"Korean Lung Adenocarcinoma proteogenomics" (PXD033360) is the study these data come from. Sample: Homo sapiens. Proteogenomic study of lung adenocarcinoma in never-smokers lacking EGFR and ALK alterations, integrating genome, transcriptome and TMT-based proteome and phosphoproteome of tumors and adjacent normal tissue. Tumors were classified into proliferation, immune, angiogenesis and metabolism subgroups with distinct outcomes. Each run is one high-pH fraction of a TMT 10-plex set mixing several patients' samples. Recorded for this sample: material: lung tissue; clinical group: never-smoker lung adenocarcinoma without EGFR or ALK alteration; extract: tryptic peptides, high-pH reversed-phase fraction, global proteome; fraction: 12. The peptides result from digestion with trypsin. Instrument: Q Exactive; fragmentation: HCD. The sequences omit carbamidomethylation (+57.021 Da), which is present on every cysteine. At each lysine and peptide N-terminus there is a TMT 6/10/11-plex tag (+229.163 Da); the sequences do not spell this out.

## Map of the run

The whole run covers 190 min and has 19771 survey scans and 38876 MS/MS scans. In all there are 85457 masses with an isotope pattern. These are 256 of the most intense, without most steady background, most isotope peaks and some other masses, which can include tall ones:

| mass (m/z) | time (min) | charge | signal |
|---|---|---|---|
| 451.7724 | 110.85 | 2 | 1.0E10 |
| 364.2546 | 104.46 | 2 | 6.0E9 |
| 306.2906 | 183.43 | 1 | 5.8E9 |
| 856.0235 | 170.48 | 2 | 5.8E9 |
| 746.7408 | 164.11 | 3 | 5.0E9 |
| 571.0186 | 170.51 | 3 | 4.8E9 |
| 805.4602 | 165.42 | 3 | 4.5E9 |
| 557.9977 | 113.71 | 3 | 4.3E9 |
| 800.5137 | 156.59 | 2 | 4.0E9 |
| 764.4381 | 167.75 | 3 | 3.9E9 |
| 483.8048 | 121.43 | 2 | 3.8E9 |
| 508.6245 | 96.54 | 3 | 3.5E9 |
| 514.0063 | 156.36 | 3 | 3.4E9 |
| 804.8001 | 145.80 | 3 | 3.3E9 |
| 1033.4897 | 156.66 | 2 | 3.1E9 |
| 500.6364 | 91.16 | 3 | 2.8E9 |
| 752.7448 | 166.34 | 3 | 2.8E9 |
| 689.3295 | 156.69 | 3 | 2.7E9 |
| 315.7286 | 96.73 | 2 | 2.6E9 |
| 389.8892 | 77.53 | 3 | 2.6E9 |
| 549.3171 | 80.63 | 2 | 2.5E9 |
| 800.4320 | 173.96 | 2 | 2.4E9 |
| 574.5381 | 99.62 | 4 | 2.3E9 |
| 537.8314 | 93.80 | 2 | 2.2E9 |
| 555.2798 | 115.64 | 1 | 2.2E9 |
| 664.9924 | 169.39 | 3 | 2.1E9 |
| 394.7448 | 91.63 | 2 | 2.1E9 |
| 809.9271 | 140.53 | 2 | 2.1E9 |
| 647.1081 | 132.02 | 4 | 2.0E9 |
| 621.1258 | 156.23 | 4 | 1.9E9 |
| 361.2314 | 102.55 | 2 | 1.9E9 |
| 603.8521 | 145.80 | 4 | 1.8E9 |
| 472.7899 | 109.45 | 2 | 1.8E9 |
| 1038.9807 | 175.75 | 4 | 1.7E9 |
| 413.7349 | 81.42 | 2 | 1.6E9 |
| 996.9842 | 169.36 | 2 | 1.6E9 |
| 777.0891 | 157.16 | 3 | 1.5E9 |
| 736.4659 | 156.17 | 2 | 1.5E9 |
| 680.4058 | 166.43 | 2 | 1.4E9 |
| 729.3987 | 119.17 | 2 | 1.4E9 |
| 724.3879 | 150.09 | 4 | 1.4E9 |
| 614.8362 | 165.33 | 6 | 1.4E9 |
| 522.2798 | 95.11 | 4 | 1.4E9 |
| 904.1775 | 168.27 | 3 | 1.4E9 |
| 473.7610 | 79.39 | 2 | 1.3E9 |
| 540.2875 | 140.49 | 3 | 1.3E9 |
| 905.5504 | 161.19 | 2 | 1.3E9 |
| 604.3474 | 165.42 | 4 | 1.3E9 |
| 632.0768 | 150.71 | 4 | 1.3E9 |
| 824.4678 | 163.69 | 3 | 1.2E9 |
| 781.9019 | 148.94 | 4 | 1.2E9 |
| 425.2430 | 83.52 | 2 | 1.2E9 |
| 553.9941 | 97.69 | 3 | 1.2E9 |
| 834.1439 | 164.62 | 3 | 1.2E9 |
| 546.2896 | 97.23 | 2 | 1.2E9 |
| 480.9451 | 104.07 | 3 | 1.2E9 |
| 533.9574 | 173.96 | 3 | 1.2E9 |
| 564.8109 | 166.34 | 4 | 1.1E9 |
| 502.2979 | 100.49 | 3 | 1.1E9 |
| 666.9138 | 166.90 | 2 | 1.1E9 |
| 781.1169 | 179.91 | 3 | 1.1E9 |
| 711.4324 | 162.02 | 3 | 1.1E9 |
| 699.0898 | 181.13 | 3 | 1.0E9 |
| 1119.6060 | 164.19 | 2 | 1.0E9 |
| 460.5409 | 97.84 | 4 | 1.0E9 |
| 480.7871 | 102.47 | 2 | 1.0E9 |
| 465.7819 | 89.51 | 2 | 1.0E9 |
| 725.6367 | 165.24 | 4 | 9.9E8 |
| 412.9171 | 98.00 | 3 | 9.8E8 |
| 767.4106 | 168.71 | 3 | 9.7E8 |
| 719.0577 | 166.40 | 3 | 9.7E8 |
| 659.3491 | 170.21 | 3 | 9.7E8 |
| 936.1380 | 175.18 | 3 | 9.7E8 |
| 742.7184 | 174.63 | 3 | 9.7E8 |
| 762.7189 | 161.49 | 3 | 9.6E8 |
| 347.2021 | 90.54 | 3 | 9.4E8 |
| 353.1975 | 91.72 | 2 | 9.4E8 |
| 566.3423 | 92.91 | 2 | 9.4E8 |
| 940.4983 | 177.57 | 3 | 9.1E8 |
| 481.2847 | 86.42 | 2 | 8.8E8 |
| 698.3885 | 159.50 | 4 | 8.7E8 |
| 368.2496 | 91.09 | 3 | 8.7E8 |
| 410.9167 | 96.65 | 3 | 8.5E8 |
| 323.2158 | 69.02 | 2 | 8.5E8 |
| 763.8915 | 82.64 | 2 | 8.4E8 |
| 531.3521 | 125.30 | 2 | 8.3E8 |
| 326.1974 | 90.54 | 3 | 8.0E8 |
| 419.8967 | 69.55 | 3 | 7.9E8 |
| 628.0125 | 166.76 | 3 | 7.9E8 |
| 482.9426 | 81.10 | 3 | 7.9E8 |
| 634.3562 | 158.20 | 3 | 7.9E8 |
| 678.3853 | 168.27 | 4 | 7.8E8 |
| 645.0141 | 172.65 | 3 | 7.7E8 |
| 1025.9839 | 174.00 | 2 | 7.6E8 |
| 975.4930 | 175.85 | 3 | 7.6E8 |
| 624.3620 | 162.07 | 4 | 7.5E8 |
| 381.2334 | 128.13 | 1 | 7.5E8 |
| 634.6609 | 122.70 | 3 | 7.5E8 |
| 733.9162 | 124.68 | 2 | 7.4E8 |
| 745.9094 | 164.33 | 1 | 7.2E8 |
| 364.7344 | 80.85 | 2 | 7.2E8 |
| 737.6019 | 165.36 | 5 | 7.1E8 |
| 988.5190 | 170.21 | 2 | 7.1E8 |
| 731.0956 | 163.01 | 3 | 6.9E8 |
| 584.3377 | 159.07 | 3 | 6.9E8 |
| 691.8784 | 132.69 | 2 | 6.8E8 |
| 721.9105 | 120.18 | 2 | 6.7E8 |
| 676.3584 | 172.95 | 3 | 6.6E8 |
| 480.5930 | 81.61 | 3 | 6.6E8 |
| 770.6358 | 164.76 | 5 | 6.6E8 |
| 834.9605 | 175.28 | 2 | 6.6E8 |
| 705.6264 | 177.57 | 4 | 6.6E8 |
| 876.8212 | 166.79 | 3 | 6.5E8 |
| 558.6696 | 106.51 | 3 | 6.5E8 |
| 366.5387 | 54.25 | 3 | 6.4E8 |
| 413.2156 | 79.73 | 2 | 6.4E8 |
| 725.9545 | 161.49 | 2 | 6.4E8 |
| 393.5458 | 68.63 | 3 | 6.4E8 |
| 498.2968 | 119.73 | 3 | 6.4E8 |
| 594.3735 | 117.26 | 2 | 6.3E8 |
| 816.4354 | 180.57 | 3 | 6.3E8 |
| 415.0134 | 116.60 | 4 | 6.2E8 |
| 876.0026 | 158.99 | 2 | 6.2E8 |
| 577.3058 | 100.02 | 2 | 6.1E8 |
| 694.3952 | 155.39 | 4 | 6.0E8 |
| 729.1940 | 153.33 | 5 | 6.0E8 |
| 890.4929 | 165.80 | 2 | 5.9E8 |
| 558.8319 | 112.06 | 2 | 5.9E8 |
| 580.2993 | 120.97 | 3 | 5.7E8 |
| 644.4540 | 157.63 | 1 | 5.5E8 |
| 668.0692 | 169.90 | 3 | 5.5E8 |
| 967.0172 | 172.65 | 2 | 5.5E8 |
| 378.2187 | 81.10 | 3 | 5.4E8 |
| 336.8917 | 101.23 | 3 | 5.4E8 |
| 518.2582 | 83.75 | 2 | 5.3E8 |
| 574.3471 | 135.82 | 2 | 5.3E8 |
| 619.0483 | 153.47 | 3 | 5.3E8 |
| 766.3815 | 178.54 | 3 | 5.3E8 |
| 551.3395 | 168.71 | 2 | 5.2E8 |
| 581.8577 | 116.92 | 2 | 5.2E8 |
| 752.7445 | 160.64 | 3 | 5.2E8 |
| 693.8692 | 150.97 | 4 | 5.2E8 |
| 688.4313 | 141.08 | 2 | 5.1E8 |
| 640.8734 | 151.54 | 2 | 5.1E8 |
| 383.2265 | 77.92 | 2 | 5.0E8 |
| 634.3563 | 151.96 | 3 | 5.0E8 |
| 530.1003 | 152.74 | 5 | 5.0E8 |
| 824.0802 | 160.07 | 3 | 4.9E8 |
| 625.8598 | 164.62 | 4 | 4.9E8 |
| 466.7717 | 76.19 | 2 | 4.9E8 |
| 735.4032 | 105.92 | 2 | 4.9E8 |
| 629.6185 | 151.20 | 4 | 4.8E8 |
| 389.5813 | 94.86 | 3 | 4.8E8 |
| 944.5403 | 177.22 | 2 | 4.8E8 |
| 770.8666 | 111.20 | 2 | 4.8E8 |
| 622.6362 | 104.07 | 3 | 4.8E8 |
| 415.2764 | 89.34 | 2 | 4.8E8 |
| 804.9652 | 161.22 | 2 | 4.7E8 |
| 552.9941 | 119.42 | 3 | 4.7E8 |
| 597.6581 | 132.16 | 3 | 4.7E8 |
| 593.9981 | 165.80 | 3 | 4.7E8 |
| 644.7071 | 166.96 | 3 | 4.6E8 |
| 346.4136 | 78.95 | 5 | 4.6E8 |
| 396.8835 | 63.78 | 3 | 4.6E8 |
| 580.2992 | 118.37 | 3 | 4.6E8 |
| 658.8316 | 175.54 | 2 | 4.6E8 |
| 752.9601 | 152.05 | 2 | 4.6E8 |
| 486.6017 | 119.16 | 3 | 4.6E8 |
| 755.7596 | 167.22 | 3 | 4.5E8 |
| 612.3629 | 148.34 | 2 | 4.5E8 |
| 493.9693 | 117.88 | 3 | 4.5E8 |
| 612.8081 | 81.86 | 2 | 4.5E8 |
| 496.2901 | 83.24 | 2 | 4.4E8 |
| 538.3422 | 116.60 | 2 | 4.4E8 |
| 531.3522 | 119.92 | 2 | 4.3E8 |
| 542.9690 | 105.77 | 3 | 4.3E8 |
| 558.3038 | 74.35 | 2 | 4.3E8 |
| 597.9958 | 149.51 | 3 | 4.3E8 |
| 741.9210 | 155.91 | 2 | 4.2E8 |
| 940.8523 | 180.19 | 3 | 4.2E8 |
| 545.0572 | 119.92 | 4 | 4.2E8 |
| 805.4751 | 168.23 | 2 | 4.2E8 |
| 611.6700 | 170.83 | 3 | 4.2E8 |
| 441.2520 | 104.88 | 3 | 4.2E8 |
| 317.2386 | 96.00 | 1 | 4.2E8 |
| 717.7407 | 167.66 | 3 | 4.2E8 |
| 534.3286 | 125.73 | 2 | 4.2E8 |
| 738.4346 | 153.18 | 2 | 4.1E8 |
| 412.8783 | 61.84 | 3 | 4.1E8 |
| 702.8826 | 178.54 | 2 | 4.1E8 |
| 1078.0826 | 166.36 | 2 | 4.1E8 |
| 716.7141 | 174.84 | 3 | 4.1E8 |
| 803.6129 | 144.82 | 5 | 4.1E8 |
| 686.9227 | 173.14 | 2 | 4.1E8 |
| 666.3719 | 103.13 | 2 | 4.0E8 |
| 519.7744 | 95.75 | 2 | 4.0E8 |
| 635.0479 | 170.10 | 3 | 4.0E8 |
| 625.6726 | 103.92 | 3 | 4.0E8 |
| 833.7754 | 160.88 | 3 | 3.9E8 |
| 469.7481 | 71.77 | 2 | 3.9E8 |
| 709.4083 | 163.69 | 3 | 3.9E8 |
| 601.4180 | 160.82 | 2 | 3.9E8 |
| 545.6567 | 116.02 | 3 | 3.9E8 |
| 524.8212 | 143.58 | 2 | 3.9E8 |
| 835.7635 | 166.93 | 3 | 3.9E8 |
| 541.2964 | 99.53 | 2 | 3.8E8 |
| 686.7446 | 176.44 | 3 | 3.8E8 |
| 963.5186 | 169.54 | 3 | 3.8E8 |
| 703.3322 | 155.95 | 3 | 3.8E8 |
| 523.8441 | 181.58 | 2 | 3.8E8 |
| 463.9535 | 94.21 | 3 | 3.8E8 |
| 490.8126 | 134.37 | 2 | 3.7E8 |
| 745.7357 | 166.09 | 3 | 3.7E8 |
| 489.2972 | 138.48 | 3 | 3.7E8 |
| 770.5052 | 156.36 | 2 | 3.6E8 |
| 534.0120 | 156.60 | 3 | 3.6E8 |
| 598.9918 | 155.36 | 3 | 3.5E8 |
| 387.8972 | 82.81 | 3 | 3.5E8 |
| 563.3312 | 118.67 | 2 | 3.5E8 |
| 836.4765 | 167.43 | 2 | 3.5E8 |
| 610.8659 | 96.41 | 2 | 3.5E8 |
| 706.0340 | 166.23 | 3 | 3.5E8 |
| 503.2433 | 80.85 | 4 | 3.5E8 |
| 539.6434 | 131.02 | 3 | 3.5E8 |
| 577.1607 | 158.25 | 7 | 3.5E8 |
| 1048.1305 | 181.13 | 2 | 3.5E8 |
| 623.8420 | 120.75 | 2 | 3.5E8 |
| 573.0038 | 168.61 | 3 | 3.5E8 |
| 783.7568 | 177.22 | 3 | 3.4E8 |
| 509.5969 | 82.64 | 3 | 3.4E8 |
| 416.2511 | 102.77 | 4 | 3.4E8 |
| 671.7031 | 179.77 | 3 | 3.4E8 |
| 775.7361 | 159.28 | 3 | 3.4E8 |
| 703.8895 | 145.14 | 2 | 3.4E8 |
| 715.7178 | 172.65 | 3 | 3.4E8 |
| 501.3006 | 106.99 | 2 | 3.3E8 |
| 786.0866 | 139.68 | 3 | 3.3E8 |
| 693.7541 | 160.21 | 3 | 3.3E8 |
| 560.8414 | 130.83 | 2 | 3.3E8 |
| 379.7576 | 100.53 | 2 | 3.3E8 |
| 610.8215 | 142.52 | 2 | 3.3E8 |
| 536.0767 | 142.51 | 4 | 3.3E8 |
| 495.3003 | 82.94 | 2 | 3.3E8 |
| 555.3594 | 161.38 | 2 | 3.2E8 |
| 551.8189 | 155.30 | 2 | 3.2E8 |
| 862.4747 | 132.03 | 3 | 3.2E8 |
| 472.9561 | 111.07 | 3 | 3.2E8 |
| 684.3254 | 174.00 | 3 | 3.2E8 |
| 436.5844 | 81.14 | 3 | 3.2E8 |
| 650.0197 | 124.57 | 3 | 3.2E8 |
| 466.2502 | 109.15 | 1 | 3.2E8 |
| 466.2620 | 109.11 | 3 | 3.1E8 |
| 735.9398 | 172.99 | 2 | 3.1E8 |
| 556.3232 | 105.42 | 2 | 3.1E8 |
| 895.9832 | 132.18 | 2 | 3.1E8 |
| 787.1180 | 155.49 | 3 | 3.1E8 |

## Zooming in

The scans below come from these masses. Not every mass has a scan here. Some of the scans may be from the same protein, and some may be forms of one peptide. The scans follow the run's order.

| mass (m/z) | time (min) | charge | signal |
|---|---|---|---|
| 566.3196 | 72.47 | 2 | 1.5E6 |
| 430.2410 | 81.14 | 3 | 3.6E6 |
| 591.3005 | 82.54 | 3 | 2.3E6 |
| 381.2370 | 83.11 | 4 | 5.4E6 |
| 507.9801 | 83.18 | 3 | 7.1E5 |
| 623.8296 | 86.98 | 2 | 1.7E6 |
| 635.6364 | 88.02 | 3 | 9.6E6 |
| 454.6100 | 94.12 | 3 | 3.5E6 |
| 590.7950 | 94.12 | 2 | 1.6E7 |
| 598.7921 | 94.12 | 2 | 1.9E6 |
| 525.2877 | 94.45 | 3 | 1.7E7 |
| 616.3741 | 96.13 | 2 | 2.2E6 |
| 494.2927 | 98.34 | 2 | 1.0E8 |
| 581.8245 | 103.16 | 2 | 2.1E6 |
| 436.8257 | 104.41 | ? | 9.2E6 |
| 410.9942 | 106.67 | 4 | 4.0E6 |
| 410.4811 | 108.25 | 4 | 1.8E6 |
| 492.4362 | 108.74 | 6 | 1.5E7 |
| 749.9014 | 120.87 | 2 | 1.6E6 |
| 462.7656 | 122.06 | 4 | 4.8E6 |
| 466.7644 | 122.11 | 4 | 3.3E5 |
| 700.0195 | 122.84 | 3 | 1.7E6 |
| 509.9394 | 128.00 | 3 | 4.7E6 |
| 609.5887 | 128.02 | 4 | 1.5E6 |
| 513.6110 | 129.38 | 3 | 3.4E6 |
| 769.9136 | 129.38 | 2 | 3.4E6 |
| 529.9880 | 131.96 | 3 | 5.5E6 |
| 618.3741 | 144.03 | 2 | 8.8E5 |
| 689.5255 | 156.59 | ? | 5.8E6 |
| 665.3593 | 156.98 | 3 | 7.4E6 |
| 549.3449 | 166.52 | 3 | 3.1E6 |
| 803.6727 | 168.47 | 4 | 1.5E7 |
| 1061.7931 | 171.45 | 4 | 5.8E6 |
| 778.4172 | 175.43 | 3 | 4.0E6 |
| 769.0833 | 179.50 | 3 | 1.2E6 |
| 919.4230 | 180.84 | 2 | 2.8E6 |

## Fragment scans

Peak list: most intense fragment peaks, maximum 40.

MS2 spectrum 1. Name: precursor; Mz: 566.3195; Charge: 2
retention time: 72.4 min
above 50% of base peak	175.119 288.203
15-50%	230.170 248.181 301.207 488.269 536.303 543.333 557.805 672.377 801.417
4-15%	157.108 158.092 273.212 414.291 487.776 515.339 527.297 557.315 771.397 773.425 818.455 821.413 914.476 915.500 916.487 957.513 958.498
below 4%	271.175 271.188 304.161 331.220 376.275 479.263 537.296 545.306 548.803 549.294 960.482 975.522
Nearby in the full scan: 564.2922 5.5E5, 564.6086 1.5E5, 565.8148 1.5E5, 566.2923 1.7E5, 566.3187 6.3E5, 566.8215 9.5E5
Possible identities:
#1 ALEEERR [75%]
Explained peaks: y_1 at 175.119 | p-NH3 2+ at 557.805 | intact tag at 230.170 | b_4 at 672.377 | b_3 at 543.333 | b_1 at 301.207 | b_5 at 801.417 | p-H2O 2+ at 557.315 | a_1 at 273.212 | y_1-NH3 at 158.092 | a_5 at 773.425 | b_2 at 414.291 | b_6 at 957.513 | a_3 at 515.339 | y_1-H2O at 157.108 | b_6 2+ at 479.263 | y_2 at 331.220

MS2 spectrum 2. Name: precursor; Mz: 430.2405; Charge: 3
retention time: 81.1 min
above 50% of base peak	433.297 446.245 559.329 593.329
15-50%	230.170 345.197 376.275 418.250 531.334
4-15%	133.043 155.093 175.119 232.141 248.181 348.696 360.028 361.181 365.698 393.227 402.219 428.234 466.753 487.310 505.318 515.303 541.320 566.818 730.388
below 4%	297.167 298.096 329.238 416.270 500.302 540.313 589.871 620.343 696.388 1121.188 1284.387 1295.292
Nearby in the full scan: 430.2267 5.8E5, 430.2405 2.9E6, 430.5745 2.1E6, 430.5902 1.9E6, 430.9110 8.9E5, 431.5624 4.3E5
Possible identities:
#1 DTIHCGK [99%]
Explained peaks: b_2 at 446.245 | b_3 at 559.329 | y_3 at 593.329 | y_2 at 433.297 | intact tag at 230.170 | a_3 at 531.334 | b_1 at 345.197 | a_2 at 418.250 | y_1 at 376.275 | immonium C(cam) at 133.043 | y_4 2+ at 365.698 | b_2-H2O at 428.234 | b_3-H2O at 541.320 | b_4 2+ at 348.696 | y_4 at 730.388 | b_4 at 696.388 | y_2-NH3 at 416.270 | int HC at 298.096 | y_3 2+ at 297.167

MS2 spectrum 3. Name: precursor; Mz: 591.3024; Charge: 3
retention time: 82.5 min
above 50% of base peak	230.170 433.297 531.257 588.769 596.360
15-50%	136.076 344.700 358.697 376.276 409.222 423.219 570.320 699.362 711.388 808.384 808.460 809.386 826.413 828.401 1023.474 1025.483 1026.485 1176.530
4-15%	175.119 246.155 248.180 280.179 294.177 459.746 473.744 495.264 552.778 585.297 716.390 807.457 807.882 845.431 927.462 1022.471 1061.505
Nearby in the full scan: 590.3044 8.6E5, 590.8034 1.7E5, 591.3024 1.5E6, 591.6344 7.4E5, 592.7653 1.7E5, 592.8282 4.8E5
Possible identities:
#1 RSNEETDDYGK [99%]
Explained peaks: y_2 at 433.297 | b_8 2+ at 588.769 | y_3 at 596.360 | intact tag at 230.170 | b_7 2+ at 531.257 | immonium Y at 136.076 | y_4 at 711.388 | b_5 2+ at 423.219 | y_1 at 376.276 | b_8 at 1176.530 | b_4-NH3 at 699.362 | b_3-NH3 at 570.320 | b_4 2+ at 358.697 | y_5 at 826.413 | y_5-NH3 at 809.386 | b_5-NH3 at 828.401 | y_6 at 927.462 | b_3 2+ at 294.177 | p-H2O 3+ at 585.297 | b_4 at 716.390 | b_7 at 1061.505 | b_5 at 845.431 | b_6 2+ at 473.744

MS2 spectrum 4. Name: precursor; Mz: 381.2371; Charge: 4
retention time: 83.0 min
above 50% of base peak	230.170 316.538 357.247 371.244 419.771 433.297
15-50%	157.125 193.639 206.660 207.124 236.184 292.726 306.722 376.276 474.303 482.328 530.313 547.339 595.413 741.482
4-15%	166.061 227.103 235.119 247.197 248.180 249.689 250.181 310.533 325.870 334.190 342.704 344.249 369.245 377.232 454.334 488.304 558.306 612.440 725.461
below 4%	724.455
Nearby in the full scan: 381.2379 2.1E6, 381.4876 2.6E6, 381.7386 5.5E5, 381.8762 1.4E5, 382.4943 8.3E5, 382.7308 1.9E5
Possible identities:
#1 RILEPHNGK [99%]
Explained peaks: b_5 2+ at 419.771 | y_2 at 433.297 | b_4 2+ at 371.244 | intact tag at 230.170 | y_3 at 547.339 | b_1 2+ at 193.639 | y_1 at 376.276 | b_2-NH3 at 482.328 | y_3-NH3 at 530.313 | int PH-CO at 207.124 | b_3 2+ at 306.722 | b_4 at 741.482 | b_3-NH3 at 595.413 | b_6 2+ at 488.304 | int PH at 235.119 | y_4 2+ at 342.704 | b_2 2+ at 250.181 | y_4-NH3 2+ at 334.190 | int EP at 227.103 | b_3 at 612.440 | b_6 3+ at 325.870 | b_4-NH3 at 724.455

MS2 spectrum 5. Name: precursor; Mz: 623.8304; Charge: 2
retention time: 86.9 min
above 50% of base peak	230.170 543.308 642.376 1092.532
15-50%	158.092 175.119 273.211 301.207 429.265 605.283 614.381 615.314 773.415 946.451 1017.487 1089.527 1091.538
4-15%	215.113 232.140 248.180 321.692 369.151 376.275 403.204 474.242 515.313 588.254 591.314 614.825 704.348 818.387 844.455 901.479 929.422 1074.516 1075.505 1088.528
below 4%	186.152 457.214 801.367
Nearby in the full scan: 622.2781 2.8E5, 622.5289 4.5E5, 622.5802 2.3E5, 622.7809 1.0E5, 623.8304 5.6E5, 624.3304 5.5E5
Possible identities:
#1 AQNVMAGNGR [99%]
Explained peaks: intact tag at 230.170 | b_3 at 543.308 | b_4 at 642.376 | b_5 at 773.415 | b_1 at 301.207 | y_1 at 175.119 | b_2 at 429.265 | a_4 at 614.381 | p-NH3 2+ at 615.314 | y_9 at 946.451 | a_1 at 273.211 | y_1-NH3 at 158.092 | y_6 at 605.283 | y_5 at 474.242 | b_6 at 844.455 | p-H2O 2+ at 614.825 | y_2-NH3 at 215.113 | a_3 at 515.313 | y_4 at 403.204 | y_7 at 704.348 | y_9-NH3 at 929.422 | y_8 at 818.387 | y_2 at 232.140 | y_6-NH3 at 588.254 | b_7 at 901.479 | y_8-NH3 at 801.367 | y_5-NH3 at 457.214

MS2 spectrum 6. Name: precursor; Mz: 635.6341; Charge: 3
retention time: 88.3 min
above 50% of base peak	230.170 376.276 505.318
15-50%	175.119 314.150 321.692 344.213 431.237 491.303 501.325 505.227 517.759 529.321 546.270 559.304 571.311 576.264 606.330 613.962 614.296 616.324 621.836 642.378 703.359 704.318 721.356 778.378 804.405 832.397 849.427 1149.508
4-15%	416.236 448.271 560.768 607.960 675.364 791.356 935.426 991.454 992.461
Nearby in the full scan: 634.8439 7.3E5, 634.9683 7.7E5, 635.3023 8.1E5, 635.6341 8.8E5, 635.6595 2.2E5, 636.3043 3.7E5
Possible identities:
#1 NSQGSEM[+15.9949]FGDDDK picked at isotope +1 [90%]
Explained peaks: y_1 at 376.276 | intact tag at 230.170 | b_4 at 616.324 | p-CH4SO 3+ isotope at 614.296 | y_2 at 491.303 | y_5 at 778.378 | y_3 at 606.330 | b_5 at 703.359 | b_3 at 559.304 | b_6 at 832.397 | y_4 at 721.356 | b_1 at 344.213 | p-CH4SO 3+ at 613.962 | a_6 at 804.405 | a_5 at 675.364

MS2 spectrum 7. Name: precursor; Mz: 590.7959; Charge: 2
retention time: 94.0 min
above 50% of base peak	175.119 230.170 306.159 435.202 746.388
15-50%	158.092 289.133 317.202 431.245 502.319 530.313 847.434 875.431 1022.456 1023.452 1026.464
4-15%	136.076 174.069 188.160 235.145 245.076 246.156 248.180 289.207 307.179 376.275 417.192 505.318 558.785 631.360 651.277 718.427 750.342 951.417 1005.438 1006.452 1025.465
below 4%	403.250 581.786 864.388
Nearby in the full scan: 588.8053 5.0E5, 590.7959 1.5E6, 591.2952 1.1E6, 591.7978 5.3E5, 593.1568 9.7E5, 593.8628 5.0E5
Possible identities:
#1 SNVTDEMR [99%]
Explained peaks: b_5 at 746.388 | y_2 at 306.159 | y_1 at 175.119 | y_3 at 435.202 | intact tag at 230.170 | b_6 at 875.431 | b_2 at 431.245 | y_1-NH3 at 158.092 | b_3 at 530.313 | a_6 at 847.434 | y_2-NH3 at 289.133 | a_3 at 502.319 | b_1 at 317.202 | b_4 at 631.360 | y_3-H2O at 417.192 | a_1 at 289.207 | y_6 at 750.342 | int DE at 245.076 | y_5 at 651.277 | y_7 at 864.388 | p-H2O 2+ at 581.786 | a_2 at 403.250

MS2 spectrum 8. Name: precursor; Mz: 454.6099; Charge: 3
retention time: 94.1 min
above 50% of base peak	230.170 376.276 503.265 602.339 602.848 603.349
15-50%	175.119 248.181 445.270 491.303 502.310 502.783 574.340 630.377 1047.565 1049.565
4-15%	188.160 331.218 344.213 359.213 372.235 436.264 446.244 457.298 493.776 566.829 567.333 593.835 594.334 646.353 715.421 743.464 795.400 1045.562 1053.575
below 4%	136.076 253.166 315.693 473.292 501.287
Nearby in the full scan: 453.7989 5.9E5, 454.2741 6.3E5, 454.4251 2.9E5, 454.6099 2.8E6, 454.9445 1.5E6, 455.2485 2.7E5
Possible identities:
#1 ESGVLRDK [99%]
Explained peaks: intact tag at 230.170 | b_4 at 602.339 | b_3 at 503.265 | y_1 at 376.276 | y_2 at 491.303 | a_4 at 574.340 | y_3-NH3 at 630.377 | y_7 2+ at 502.310 | b_1 at 359.213 | y_4-NH3 at 743.464 | b_7 2+ at 493.776 | b_5 at 715.421 | b_2 at 446.244 | b_6 2+ at 436.264 | a_1 at 331.218 | y_4-NH3 2+ at 372.235 | y_2-H2O at 473.292 | y_3-NH3 2+ at 315.693

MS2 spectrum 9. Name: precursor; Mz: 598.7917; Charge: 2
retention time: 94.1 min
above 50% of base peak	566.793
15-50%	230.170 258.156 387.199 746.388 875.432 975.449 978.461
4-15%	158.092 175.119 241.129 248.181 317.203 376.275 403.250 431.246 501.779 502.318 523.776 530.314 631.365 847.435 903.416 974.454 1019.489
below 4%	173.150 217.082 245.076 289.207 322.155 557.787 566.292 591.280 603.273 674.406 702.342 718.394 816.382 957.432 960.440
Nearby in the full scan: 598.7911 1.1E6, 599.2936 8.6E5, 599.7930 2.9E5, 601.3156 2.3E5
Against scan 7, the neutral mass is about 15.99 Da heavier. The peaks in common include scan 7's b_1, b_2, b_3, b_4, b_5, b_6 and y_1. Shifted by that mass: that scan's y_2 to 322.155.
Possible identities:
#1 SNVTDEM[+15.9949]R [99%]
Explained peaks: p-CH4SO 2+ at 566.793 | b_5 at 746.388 | y_2-CH4SO at 258.156 | y_3-CH4SO at 387.199 | intact tag at 230.170 | b_6 at 875.432 | y_1 at 175.119 | b_2 at 431.246 | b_3 at 530.314 | a_6 at 847.435 | a_3 at 502.318 | y_1-NH3 at 158.092 | b_4 at 631.365 | b_1 at 317.203 | a_2 at 403.250 | y_7-CH4SO at 816.382 | y_6-CH4SO at 702.342 | y_5-CH4SO at 603.273 | y_2 at 322.155 | a_5 at 718.394 | a_1 at 289.207

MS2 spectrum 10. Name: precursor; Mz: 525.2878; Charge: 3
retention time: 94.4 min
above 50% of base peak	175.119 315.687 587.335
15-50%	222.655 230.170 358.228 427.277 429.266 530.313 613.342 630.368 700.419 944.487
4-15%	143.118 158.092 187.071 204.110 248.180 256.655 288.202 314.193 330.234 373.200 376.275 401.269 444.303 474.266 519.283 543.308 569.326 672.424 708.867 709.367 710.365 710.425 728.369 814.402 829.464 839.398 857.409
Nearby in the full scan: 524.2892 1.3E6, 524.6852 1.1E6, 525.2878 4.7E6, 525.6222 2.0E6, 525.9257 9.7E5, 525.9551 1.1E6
Possible identities:
#1 QATGIEDGELRR [99%]
Explained peaks: y_5 2+ at 315.687 | b_4 at 587.335 | y_1 at 175.119 | b_1 at 358.228 | intact tag at 230.170 | y_3 2+ at 222.655 | b_2 at 429.266 | b_3 at 530.313 | y_5-NH3 at 613.342 | b_7 at 944.487 | b_5 at 700.419 | y_3-NH3 at 427.277 | y_5 at 630.368 | y_6-NH3 at 728.369 | y_7-NH3 at 857.409 | a_1 at 330.234 | y_6 2+ at 373.200 | b_4-H2O at 569.326 | a_5 at 672.424 | b_6 at 829.464 | y_2-NH3 at 314.193 | int GE at 187.071 | y_3 at 444.303 | y_1-NH3 at 158.092 | a_2 at 401.269 | p-H2O 3+ at 519.283

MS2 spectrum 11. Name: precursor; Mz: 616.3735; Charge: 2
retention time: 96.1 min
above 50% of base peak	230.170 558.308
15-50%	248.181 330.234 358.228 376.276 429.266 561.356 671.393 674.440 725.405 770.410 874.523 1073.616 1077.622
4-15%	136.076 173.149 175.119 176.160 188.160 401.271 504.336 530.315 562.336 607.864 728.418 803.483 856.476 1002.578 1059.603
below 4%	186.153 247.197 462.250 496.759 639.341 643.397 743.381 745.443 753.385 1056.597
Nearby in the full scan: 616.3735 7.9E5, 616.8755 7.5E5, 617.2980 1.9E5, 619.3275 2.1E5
Possible identities:
#1 QAEIGQK [99%]
Explained peaks: intact tag at 230.170 | b_3 at 558.308 | y_1 at 376.276 | y_3 at 561.356 | b_1 at 358.228 | y_6 at 874.523 | y_4 at 674.440 | a_1 at 330.234 | b_4 at 671.393 | b_2 at 429.266 | b_6 at 856.476 | p-NH3 2+ at 607.864 | y_5 at 803.483 | b_5 at 728.418 | y_2 at 504.336 | a_3 at 530.315 | a_2 at 401.271 | a_4 at 643.397

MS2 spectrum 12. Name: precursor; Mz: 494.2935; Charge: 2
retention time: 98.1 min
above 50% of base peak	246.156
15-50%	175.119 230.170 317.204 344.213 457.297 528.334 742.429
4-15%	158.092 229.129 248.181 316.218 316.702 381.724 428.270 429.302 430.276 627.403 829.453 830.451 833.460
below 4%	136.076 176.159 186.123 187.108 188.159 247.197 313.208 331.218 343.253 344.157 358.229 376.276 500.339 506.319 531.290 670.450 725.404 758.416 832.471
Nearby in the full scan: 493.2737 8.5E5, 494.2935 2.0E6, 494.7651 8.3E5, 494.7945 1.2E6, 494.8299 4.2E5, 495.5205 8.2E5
Possible identities:
#1 NLAVDAR [99%]
Explained peaks: y_2 at 246.156 | b_5 at 742.429 | intact tag at 230.170 | b_3 at 528.334 | y_1 at 175.119 | b_2 at 457.297 | b_1 at 344.213 | y_1-NH3 at 158.092 | y_2-NH3 at 229.129 | b_4 at 627.403 | a_2 at 429.302 | a_1 at 316.218 | a_3 at 500.339 | b_5-NH3 at 725.404 | y_5 at 531.290 | y_3-NH3 at 344.157

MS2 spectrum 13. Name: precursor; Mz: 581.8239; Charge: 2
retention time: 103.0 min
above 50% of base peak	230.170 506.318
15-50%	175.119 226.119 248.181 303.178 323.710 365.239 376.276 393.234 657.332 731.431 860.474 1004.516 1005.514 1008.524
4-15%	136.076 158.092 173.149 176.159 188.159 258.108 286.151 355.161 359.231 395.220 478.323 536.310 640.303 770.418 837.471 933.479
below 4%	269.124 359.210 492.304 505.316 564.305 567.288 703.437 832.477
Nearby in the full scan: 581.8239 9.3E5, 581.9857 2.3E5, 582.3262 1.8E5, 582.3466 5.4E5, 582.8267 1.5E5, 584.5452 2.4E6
Possible identities:
#1 YLPQEQR [98%]
Explained peaks: intact tag at 230.170 | b_2 at 506.318 | b_1 at 393.234 | y_2 at 303.178 | y_5 at 657.332 | y_1 at 175.119 | b_4 at 731.431 | a_1 at 365.239 | int PQ at 226.119 | b_5 at 860.474 | y_5-NH3 at 640.303 | int PQE at 355.161 | a_2 at 478.323 | y_6 at 770.418 | y_2-NH3 at 286.151 | y_1-NH3 at 158.092 | immonium Y at 136.076 | int QE at 258.108 | a_4 at 703.437 | a_5 at 832.477

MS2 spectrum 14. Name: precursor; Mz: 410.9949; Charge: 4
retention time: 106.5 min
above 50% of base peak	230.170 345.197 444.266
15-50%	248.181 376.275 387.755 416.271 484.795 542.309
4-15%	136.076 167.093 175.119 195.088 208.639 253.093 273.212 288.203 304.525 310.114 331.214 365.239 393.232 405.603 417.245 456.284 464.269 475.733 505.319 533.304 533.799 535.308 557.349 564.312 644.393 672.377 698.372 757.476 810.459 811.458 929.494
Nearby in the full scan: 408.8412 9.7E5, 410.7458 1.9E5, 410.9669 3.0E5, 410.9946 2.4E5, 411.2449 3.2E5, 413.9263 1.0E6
Possible identities:
#1 DVLDGHLREK picked at isotope +1 [99%]
Explained peaks: b_1 at 345.197 | b_2 at 444.266 | intact tag at 230.170 | y_6 2+ at 484.795 | a_2 at 416.271 | y_7 2+ at 542.309 | y_4 2+ at 387.755 | y_1 at 376.275 | int GHLR at 464.269 | int GH at 195.088 | b_3 at 557.349 | y_5 3+ at 304.525 | b_4 at 672.377 | y_2 at 505.319 | y_3-NH3 at 644.393 | y_7-H2O 2+ at 533.304 | int DGH at 310.114 | int GH-CO at 167.093 | y_5 2+ at 456.284 | y_4-NH3 at 757.476 | y_7-NH3 2+ at 533.799 | y_3 2+ at 331.214

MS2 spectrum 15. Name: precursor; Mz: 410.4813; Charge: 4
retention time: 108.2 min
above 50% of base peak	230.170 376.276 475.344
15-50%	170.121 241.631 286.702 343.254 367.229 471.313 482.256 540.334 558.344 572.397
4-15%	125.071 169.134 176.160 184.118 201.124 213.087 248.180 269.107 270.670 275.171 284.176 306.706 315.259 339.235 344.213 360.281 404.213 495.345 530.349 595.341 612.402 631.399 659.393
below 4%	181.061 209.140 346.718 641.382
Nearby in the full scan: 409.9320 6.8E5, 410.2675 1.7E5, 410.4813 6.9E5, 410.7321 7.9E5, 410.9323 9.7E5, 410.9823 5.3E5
Possible identities:
#1 HDLETAMHVK [99%]
Explained peaks: y_1 at 376.276 | y_2 at 475.344 | intact tag at 230.170 | b_2 at 482.256 | b_1 at 367.229 | b_2 2+ at 241.631 | b_1 2+ at 184.118 | y_3 2+ at 306.706 | y_3 at 612.402 | b_5-H2O 2+ at 404.213 | a_1 at 339.235 | int MH at 269.107 | b_3 at 595.341

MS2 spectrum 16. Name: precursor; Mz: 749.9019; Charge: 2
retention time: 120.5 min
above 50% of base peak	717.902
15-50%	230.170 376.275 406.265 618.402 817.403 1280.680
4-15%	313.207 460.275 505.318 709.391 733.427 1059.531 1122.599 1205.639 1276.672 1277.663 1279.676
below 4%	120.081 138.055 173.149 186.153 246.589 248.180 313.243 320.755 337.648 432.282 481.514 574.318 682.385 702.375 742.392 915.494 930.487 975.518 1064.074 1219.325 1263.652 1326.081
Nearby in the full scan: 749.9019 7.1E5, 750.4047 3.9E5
Possible identities:
#1 M[+15.9949]FNQDIEK [99%]
Explained peaks: p-CH4SO 2+ at 717.902 | intact tag at 230.170 | b_5-CH4SO at 817.403 | y_1 at 376.275 | y_3 at 618.402 | b_7-CH4SO at 1059.531 | y_2 at 505.318 | b_2-CH4SO at 460.275 | y_7 at 1122.599 | y_4 at 733.427 | b_3-CH4SO at 574.318 | b_6-CH4SO at 930.487 | b_4-CH4SO at 702.375 | immonium F at 120.081

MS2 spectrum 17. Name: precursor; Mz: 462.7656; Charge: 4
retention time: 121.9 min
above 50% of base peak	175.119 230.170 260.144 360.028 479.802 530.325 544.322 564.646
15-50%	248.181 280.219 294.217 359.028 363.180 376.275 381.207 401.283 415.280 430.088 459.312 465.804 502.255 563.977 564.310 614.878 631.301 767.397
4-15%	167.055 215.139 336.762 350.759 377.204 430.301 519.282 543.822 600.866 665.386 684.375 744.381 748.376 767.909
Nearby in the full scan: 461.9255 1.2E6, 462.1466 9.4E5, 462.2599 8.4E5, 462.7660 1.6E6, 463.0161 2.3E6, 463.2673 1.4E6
Possible identities:
#1 KLEEELEGMRR [99%]
Explained peaks: b_5 2+ at 544.322 | b_4 2+ at 479.802 | intact tag at 230.170 | y_1 at 175.119 | y_4 2+ at 260.144 | b_3 2+ at 415.280 | y_4-NH3 at 502.255 | y_6 2+ at 381.207 | y_5-NH3 at 631.301 | b_1 2+ at 294.217 | b_2 2+ at 350.759 | b_6 2+ at 600.866 | y_4 at 519.282 | b_7 2+ at 665.386 | y_6-NH3 at 744.381

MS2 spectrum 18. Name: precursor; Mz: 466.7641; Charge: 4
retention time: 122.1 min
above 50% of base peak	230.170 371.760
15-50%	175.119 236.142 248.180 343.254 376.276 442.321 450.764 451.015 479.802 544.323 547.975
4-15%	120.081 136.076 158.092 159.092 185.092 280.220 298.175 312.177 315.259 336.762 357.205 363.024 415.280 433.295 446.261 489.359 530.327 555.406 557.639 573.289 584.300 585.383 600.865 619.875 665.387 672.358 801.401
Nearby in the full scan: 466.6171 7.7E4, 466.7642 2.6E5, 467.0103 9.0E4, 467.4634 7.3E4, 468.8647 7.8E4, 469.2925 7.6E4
Against scan 17, the neutral mass is about 15.99 Da heavier. Recurring here: scan 17's b_3 2+, b_4 2+, b_5 2+, b_6 2+, b_7 2+ and y_1.
Possible identities:
#1 KLEEELEGM[+15.9949]RR [99%]
Explained peaks: intact tag at 230.170 | y_1 at 175.119 | p-CH4SO 4+ at 450.764 | p-CH4SO 4+ isotope at 451.015 | b_5 2+ at 544.323 | b_4 2+ at 479.802 | b_6 2+ at 600.865 | b_3 2+ at 415.280 | b_7 2+ at 665.387 | y_1-NH3 at 158.092

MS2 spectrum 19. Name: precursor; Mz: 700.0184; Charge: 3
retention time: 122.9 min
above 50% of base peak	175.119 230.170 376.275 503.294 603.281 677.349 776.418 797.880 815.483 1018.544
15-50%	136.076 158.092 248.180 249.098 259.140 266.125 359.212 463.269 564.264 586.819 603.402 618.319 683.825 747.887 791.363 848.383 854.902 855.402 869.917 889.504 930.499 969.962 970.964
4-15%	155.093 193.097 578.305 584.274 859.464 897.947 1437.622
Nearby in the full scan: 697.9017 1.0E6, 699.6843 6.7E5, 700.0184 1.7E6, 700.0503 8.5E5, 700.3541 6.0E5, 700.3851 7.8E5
Possible identities:
#1 EEDTSGYRAQIDNLTR picked at isotope +1 [99%]
Explained peaks: intact tag at 230.170 | y_4 at 503.294 | y_1 at 175.119 | b_12 2+ at 797.880 | b_3 at 603.281 | y_13 2+ at 747.887 | immonium Y at 136.076 | b_13 2+ isotope at 855.402 | b_6 at 848.383 | b_13 2+ at 854.902 | y_8 at 930.499 | b_5 at 791.363 | y_1-NH3 at 158.092 | y_5 at 618.319 | b_10 2+ at 683.825 | y_2-NH3 at 259.140 | y_15 2+ at 869.917 | b_1 at 359.212 | y_7 at 859.464 | b_8 2+ at 584.274

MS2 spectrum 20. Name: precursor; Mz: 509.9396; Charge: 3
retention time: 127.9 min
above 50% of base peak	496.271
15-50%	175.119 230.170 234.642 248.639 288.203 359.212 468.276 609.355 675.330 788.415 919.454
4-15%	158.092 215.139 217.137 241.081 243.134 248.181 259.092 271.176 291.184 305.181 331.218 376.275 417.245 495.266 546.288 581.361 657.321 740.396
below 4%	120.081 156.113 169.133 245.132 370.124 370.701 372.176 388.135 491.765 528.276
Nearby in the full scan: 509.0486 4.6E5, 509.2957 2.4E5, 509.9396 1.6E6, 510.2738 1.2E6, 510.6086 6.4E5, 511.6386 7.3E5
Possible identities:
#1 EHLMLEEELR [99%]
Explained peaks: b_2 at 496.271 | b_1 at 359.212 | y_6 at 788.415 | y_2 at 288.203 | y_5 at 675.330 | a_2 at 468.276 | b_3 at 609.355 | y_1 at 175.119 | y_7 at 919.454 | intact tag at 230.170 | b_2 2+ at 248.639 | y_4 at 546.288 | b_3 2+ at 305.181 | int LM-CO at 217.137 | a_1 at 331.218 | y_2-NH3 at 271.176 | y_3 at 417.245 | a_3 at 581.361 | b_4 at 740.396 | y_1-NH3 at 158.092 | int LE at 243.134 | int EE at 259.092 | y_5-H2O at 657.321 | int EE-H2O at 241.081 | int LE-CO at 215.139 | int EEE-H2O at 370.124 | y_4-H2O at 528.276 | int EEE at 388.135 | b_4 2+ at 370.701 | int LM at 245.132 | b_6 2+ at 491.765 | int LEE at 372.176

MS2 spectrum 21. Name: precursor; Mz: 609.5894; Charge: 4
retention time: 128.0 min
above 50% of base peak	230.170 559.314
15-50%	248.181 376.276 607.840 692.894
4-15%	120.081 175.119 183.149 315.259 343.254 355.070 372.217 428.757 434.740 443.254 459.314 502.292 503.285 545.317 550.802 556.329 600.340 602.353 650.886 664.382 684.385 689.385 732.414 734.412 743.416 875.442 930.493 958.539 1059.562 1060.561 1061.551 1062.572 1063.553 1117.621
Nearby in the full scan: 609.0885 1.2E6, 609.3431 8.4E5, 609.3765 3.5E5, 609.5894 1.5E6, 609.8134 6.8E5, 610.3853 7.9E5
Possible identities:
#1 VREEIFNPLGTPSQNM[+15.9949]K picked at isotope +1 [80%]
#2 VREEIFNPLGTP[+15.9949]SQNMK picked at isotope +1 [10%]
The peaks do not settle the modification site.
Explained peaks (first sequence): b_7 2+ at 559.314 | intact tag at 230.170 | y_1 at 376.276 | b_8 2+ at 607.840 | b_10 2+ at 692.894 | b_7 at 1117.621 | b_6 2+ at 502.292 | b_9 2+ at 664.382 | b_4 2+ at 372.217 | y_2-CH4SO at 459.314 | b_7-NH3 2+ at 550.802 | b_11-H2O 2+ at 734.412 | immonium F at 120.081 | b_10-NH3 2+ at 684.385 | b_5 2+ at 428.757

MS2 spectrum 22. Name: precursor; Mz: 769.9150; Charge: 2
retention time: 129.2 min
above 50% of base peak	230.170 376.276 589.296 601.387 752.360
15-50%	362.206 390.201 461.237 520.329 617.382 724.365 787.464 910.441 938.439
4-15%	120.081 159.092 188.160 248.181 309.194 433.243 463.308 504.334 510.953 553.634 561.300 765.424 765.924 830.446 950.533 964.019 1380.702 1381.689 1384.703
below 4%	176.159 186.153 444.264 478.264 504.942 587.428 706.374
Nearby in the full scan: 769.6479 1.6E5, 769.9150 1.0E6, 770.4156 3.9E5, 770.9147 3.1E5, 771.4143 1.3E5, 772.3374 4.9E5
Possible identities:
#1 CAQYWPQK [99%]
Explained peaks: y_3 at 601.387 | intact tag at 230.170 | b_3 at 589.296 | b_4 at 752.360 | y_1 at 376.276 | b_1 at 390.201 | a_4 at 724.365 | b_5 at 938.439 | b_2 at 461.237 | y_4 at 787.464 | a_1 at 362.206 | a_5 at 910.441 | a_3 at 561.300 | a_2 at 433.243 | y_2 at 504.334 | y_5 at 950.533 | immonium W at 159.092

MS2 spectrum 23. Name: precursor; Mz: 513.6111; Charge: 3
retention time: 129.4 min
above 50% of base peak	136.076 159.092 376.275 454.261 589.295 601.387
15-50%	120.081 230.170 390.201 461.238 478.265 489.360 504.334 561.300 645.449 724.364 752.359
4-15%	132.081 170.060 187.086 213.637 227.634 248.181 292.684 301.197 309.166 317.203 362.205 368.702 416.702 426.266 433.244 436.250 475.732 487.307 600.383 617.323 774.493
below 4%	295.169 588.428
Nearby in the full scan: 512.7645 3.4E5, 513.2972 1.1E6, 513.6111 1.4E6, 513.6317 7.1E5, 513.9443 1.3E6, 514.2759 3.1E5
The same neutral mass as scan 22, in a different charge state and at about the same time. The peaks in common include that scan's b_1, b_2, b_3, b_4, y_1, y_2 and y_3.
Possible identities:
#1 CAQYWPQK [99%]
Explained peaks: b_3 at 589.295 | immonium W at 159.092 | y_3 at 601.387 | immonium Y at 136.076 | y_1 at 376.275 | intact tag at 230.170 | y_2 at 504.334 | b_4 at 752.359 | b_2 at 461.238 | a_4 at 724.364 | b_1 at 390.201 | a_3 at 561.300 | y_3 2+ at 301.197 | y_2-NH3 at 487.307 | a_2 at 433.244 | a_1 at 362.205 | y_3-NH3 2+ at 292.684

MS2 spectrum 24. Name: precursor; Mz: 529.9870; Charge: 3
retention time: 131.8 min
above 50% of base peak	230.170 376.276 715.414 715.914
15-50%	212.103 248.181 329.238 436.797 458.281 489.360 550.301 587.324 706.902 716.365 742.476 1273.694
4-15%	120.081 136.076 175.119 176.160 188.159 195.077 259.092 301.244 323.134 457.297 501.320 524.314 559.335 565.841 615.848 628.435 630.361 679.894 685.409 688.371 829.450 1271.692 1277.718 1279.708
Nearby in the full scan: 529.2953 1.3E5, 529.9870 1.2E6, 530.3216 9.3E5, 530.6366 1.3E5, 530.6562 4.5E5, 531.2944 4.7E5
Possible identities:
#1 VEEELNRLK [99%]
Explained peaks: intact tag at 230.170 | y_1 at 376.276 | y_2 at 489.360 | b_4 at 716.365 | y_5 2+ at 436.797 | b_3 at 587.324 | b_2 at 458.281 | b_1 at 329.238 | b_7 2+ at 550.301 | y_4-NH3 at 742.476 | b_5 at 829.450 | y_8 2+ at 630.361 | a_4 at 688.371 | a_1 at 301.244 | y_6 2+ at 501.320 | y_7 2+ at 565.841 | a_3 at 559.335 | y_3-NH3 at 628.435 | p-NH3 3+ at 524.314 | int EE at 259.092

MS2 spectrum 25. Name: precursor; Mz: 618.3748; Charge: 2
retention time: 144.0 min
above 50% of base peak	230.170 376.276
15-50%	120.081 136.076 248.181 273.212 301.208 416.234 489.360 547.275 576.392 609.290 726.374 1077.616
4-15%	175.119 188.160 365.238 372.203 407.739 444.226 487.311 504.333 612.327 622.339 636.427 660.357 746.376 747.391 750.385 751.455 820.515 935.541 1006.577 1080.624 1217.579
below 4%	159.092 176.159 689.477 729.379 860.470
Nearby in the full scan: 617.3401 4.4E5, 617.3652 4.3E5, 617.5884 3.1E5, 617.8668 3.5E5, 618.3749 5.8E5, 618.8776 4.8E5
Possible identities:
#1 ADMISLK [99%]
Explained peaks: intact tag at 230.170 | y_1 at 376.276 | b_2 at 416.234 | b_3 at 547.275 | y_2 at 489.360 | y_3 at 576.392 | a_1 at 273.212 | b_1 at 301.208 | b_5 at 747.391 | b_4 at 660.357 | y_5 at 820.515 | y_6 at 935.541 | y_4 at 689.477 | b_5-H2O at 729.379 | b_6 at 860.470

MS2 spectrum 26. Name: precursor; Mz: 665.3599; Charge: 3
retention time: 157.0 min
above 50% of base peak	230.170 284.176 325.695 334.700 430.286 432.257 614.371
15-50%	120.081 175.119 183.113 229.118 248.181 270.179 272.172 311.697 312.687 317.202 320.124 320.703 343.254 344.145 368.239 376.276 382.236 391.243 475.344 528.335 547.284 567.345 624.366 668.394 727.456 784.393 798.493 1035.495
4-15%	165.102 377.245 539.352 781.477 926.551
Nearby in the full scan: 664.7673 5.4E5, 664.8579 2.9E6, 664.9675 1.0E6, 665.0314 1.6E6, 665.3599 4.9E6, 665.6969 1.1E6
Possible identities:
#1 IVGDLAQFM[+15.9949]VQN[+0.9840]GLSR [98%]
Explained peaks: b_4 at 614.371 | intact tag at 230.170 | y_4 at 432.257 | immonium F at 120.081 | b_5 at 727.456 | b_6 at 798.493 | y_1 at 175.119 | y_5 at 547.284 | b_1 at 343.254 | b_7 at 926.551

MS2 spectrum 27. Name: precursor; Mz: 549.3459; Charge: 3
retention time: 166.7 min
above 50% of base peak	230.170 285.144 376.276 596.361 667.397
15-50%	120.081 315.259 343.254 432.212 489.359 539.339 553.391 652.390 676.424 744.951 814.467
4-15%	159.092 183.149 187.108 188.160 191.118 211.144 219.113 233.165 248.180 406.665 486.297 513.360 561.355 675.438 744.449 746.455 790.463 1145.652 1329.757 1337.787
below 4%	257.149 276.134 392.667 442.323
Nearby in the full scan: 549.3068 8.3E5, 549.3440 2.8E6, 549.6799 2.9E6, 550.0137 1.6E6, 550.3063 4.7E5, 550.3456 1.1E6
Possible identities:
#1 LPLFRDWIK [90%]
Explained peaks: intact tag at 230.170 | y_1 at 376.276 | immonium F at 120.081 | b_1 at 343.254 | a_1 at 315.259 | y_8 2+ at 652.390 | y_2 at 489.359 | b_3 at 553.391 | y_4 at 790.463 | b_6 2+ at 486.297 | immonium W at 159.092 | y_3 at 675.438

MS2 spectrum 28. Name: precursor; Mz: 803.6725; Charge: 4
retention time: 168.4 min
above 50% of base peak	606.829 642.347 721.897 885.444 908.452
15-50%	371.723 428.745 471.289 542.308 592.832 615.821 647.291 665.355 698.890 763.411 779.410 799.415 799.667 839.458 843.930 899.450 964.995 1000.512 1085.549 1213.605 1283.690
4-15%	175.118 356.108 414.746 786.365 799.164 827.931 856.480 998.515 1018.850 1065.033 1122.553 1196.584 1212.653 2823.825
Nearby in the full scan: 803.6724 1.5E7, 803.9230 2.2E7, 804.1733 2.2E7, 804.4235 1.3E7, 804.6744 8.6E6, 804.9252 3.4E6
Possible identities:
#1 NRLENLNEAIEEDIVQSVLRPTNCR [99%]
Explained peaks: b_8 2+ at 606.829 | b_9 2+ at 642.347 | b_13 2+ at 885.444 | y_12 2+ at 721.897 | y_15 2+ at 908.452 | b_7 2+ at 542.308 | y_5 at 647.291 | y_16 2+ at 964.995 | p-NH3 4+ isotope at 799.667 | y_7-NH3 at 899.450 | y_9-NH3 at 1085.549 | y_17 2+ at 1000.512 | b_10 2+ at 698.890 | y_14 2+ at 843.930 | b_5 2+ at 428.745 | b_11 2+ at 763.411 | p-NH3 4+ at 799.415 | y_13 2+ at 779.410 | y_10-NH3 at 1213.605 | b_4 2+ at 371.723 | b_5-NH3 at 839.458 | b_9 at 1283.690 | y_11 2+ at 665.355 | y_10 2+ at 615.821 | b_8 at 1212.653 | y_1 at 175.118 | y_8-NH3 at 998.515 | p-H2O 4+ at 799.164 | y_6-NH3 at 786.365 | b_12 2+ at 827.931 | b_5 at 856.480 | y_18 2+ at 1065.033

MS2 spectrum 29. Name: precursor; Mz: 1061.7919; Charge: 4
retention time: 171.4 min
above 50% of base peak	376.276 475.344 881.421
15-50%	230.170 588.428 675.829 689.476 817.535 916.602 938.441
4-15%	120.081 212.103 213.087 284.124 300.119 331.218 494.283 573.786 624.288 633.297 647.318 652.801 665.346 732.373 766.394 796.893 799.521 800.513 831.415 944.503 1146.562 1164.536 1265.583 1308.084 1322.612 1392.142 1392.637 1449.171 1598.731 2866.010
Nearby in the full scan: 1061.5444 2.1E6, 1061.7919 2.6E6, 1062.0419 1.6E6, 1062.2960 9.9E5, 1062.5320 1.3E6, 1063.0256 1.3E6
Possible identities:
#1 TYGNTDGPETGFSAIDTDERNSGPALTESLVQTLVK picked at isotope +2 [80%]
#2 TYGNTDGPETGFSAIDTDERN[+0.9840]SGPALTESLVQTLVK picked at isotope +1 [5%]
A deamidated peptide is hard to tell from a heavier isotope of the unmodified one.
Explained peaks (first sequence): y_2 at 475.344 | y_1 at 376.276 | b_6 at 881.421 | y_4 at 689.476 | y_3 at 588.428 | y_5 at 817.535 | b_7 at 938.441 | intact tag at 230.170 | y_6 at 916.602 | b_9 at 1164.536 | b_4 at 665.346 | b_25 2+ isotope at 1392.637 | y_5-NH3 at 800.513 | b_5 at 766.394 | immonium F at 120.081 | b_10 at 1265.583 | b_11 at 1322.612 | b_2 at 494.283 | y_5-H2O at 799.521 | b_23 2+ at 1308.084 | b_1 at 331.218 | b_29-NH3 2+ at 1598.731 | b_25 2+ at 1392.142 | int GPE at 284.124

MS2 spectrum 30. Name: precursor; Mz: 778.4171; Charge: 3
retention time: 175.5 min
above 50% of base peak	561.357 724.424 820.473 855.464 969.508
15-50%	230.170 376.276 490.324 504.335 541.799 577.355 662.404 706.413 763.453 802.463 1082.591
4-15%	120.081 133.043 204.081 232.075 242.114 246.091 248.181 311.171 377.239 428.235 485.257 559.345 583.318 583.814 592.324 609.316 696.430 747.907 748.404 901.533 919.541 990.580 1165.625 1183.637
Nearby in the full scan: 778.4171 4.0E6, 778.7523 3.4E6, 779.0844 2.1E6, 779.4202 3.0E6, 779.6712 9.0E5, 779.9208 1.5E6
Possible identities:
#1 FLSFMNLTCAVGTTGQK [99%]
Explained peaks: b_6 at 969.508 | b_4 at 724.424 | y_6 at 820.473 | y_3 at 561.357 | b_5 at 855.464 | y_1 at 376.276 | intact tag at 230.170 | b_3 at 577.355 | y_4 at 662.404 | y_5 at 763.453 | b_2 at 490.324 | y_2 at 504.335 | b_4-H2O at 706.413 | b_7 at 1082.591 | y_6-H2O at 802.463 | y_7 at 919.541 | immonium F at 120.081 | b_1 at 377.239 | int MN at 246.091 | b_3-H2O at 559.345 | immonium C(cam) at 133.043 | b_8-H2O at 1165.625 | a_4 at 696.430 | b_8 at 1183.637 | int CA at 232.075 | int CA-CO at 204.081 | y_8 at 990.580 | y_7-H2O at 901.533

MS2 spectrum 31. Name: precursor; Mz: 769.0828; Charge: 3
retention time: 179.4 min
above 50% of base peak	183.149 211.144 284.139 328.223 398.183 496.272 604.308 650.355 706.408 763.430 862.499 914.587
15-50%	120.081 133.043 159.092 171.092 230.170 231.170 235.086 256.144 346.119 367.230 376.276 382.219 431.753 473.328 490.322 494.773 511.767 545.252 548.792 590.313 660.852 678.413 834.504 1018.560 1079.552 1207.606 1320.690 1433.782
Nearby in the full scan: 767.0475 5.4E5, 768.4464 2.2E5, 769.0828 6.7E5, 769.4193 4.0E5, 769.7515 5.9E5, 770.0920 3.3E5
Possible identities:
#1 HEPIGVCGQIIPWNFPLV [99%]
Explained peaks: int PI-CO at 183.149 | b_9 2+ at 604.308 | int PWN at 398.183 | b_6 at 862.499 | b_2 at 496.272 | int PI at 211.144 | int PW at 284.139 | y_3 at 328.223 | b_5 at 763.430 | b_4 at 706.408 | b_9 at 1207.606 | intact tag at 230.170 | immonium F at 120.081 | int PWNF at 545.252 | int PW-CO at 256.144 | int CGQ at 346.119 | b_5 2+ at 382.219 | b_10 2+ at 660.852 | b_10 at 1320.690 | b_7 2+ at 511.767 | b_11 at 1433.782 | b_1 at 367.230 | a_6 at 834.504 | y_2 at 231.170 | a_4 at 678.413 | b_8 at 1079.552 | b_6 2+ at 431.753 | immonium C(cam) at 133.043 | immonium W at 159.092

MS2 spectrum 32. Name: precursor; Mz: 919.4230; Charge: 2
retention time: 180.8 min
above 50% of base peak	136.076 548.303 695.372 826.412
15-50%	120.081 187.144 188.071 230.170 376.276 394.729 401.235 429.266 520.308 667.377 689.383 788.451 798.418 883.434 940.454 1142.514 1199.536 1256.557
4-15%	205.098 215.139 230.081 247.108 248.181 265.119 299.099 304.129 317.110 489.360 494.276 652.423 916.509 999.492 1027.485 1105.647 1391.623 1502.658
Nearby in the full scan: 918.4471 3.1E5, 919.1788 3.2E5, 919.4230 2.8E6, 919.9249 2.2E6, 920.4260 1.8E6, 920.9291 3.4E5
Possible identities:
#1 GNFFMGGSDGGYTIW [99%]
Explained peaks: b_4 at 695.372 | b_5 at 826.412 | immonium Y at 136.076 | b_3 at 548.303 | b_9 at 1142.514 | b_11 at 1256.557 | b_6 at 883.434 | intact tag at 230.170 | a_4 at 667.377 | b_7 at 940.454 | a_3 at 520.308 | b_2 at 401.235 | b_10 at 1199.536 | immonium F at 120.081 | int TI-CO at 187.144 | a_5 at 798.418 | y_1 at 205.098 | b_13-H2O at 1502.658 | int TI at 215.139 | int GGSD at 317.110 | int YT-H2O at 247.108 | b_8 at 1027.485 | a_8 at 999.492 | int YT at 265.119

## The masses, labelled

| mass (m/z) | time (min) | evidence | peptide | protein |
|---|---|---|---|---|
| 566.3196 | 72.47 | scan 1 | ALEEERR (uncertain) | CTNND1 (or a close relative), if the peptide is right |
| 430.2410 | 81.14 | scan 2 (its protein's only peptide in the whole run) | DTIHCGK | ZNF185 (rests on one peptide) |
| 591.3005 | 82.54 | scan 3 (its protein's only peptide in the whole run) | RSNEETDDYGK | CDK12 (rests on one peptide) |
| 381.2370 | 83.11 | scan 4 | RILEPHNGK | PTPN1 |
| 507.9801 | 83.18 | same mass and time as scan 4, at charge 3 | RILEPHNGK | PTPN1 |
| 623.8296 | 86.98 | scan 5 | AQNVMAGNGR | MX2 |
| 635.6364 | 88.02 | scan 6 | NSQGSEM[+15.9949]FGDDDK picked at isotope +1 | DSP |
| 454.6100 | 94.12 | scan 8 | ESGVLRDK | CLIP2 |
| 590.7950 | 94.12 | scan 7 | SNVTDEMR | ALDH1A1 |
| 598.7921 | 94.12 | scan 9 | SNVTDEM[+15.9949]R | ALDH1A1 |
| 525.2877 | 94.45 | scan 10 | QATGIEDGELRR | CUL4B |
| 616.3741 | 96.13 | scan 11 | QAEIGQK | CTNND1 |
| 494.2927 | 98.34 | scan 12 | NLAVDAR | CTNND1 |
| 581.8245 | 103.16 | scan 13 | YLPQEQR | WAPL |
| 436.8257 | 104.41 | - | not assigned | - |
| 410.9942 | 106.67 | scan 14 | DVLDGHLREK picked at isotope +1 | DSP |
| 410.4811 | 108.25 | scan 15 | HDLETAMHVK | CLIP2 |
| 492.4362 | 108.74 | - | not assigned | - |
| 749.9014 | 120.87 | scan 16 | M[+15.9949]FNQDIEK | MX2 |
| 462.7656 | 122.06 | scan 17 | KLEEELEGMRR | DSP |
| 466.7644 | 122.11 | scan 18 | KLEEELEGM[+15.9949]RR | DSP |
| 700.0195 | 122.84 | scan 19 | EEDTSGYRAQIDNLTR picked at isotope +1 | DSP |
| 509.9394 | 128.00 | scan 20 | EHLMLEEELR | DSP |
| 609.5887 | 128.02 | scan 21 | VREEIFNPLGTPSQNM[+15.9949]K picked at isotope +1 (site uncertain) | MX2 |
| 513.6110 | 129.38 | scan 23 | CAQYWPQK | PTPN1 |
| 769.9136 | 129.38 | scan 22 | CAQYWPQK | PTPN1 |
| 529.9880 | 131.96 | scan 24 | VEEELNRLK | DSP |
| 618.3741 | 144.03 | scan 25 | ADMISLK | DSP |
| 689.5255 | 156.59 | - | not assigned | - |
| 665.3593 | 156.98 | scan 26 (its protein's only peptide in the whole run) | IVGDLAQFM[+15.9949]VQN[+0.9840]GLSR | PC (rests on one peptide) |
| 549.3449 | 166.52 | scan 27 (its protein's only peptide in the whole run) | LPLFRDWIK | ST14 (rests on one peptide) |
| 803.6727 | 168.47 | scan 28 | NRLENLNEAIEEDIVQSVLRPTNCR | WAPL |
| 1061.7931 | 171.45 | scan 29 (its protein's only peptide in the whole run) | TYGNTDGPETGFSAIDTDERNSGPALTESLVQTLVK picked at isotope +2 (uncertain) | CDK12 (rests on one peptide) |
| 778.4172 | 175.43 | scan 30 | FLSFMNLTCAVGTTGQK | WAPL |
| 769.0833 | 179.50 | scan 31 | HEPIGVCGQIIPWNFPLV | ALDH1A1 |
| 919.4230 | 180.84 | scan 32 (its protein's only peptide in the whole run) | GNFFMGGSDGGYTIW | DAZAP2 (rests on one peptide) |

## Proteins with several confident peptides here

- Scans 3 and 29: 2 peptides of Cyclin-dependent kinase 12 (CDK12, Q9NYV4). These scans cover residues 153-163 and 1337-1372 of its 1490 residues.
- Scans 4, 22 and 23: 2 peptides of Tyrosine-protein phosphatase non-receptor type 1 (PTPN1, P18031). These scans cover residues 121-128 and 315-323 of its 435 residues.
- Scans 5, 16 and 21: 3 peptides of Interferon-induced GTP-binding protein Mx2 (MX2, P20592). These scans cover residues 193-202, 428-435 and 592-608 of its 715 residues.
- Scans 6, 14, 17, 18, 19, 20, 24 and 25: 7 peptides of Desmoplakin (DSP, P15924). These scans cover residues 593-605, 1385-1400, 1573-1581, 1593-1603, 1638-1647, 1716-1725 and 2558-2564 of its 2871 residues.
- Scans 7, 9 and 31: 2 peptides of Aldehyde dehydrogenase 1A1 (ALDH1A1, P00352). These scans cover residues 157-174 and 388-395 of its 501 residues.
- Scans 8 and 15: 2 peptides of CAP-Gly domain-containing linker protein 2 (CLIP2, Q9UDT6). These scans cover residues 559-566 and 671-680 of its 1046 residues.
- Scans 11 and 12: 2 peptides of Catenin delta-1 (CTNND1, O60716). These scans cover residues 563-569 and 736-742 of its 968 residues. Scan 1 may belong here too.
- Scans 13, 28 and 30: 3 peptides of Wings apart-like protein homolog (WAPL, Q7Z5K2). These scans cover residues 270-294, 971-977 and 1162-1178 of its 1190 residues.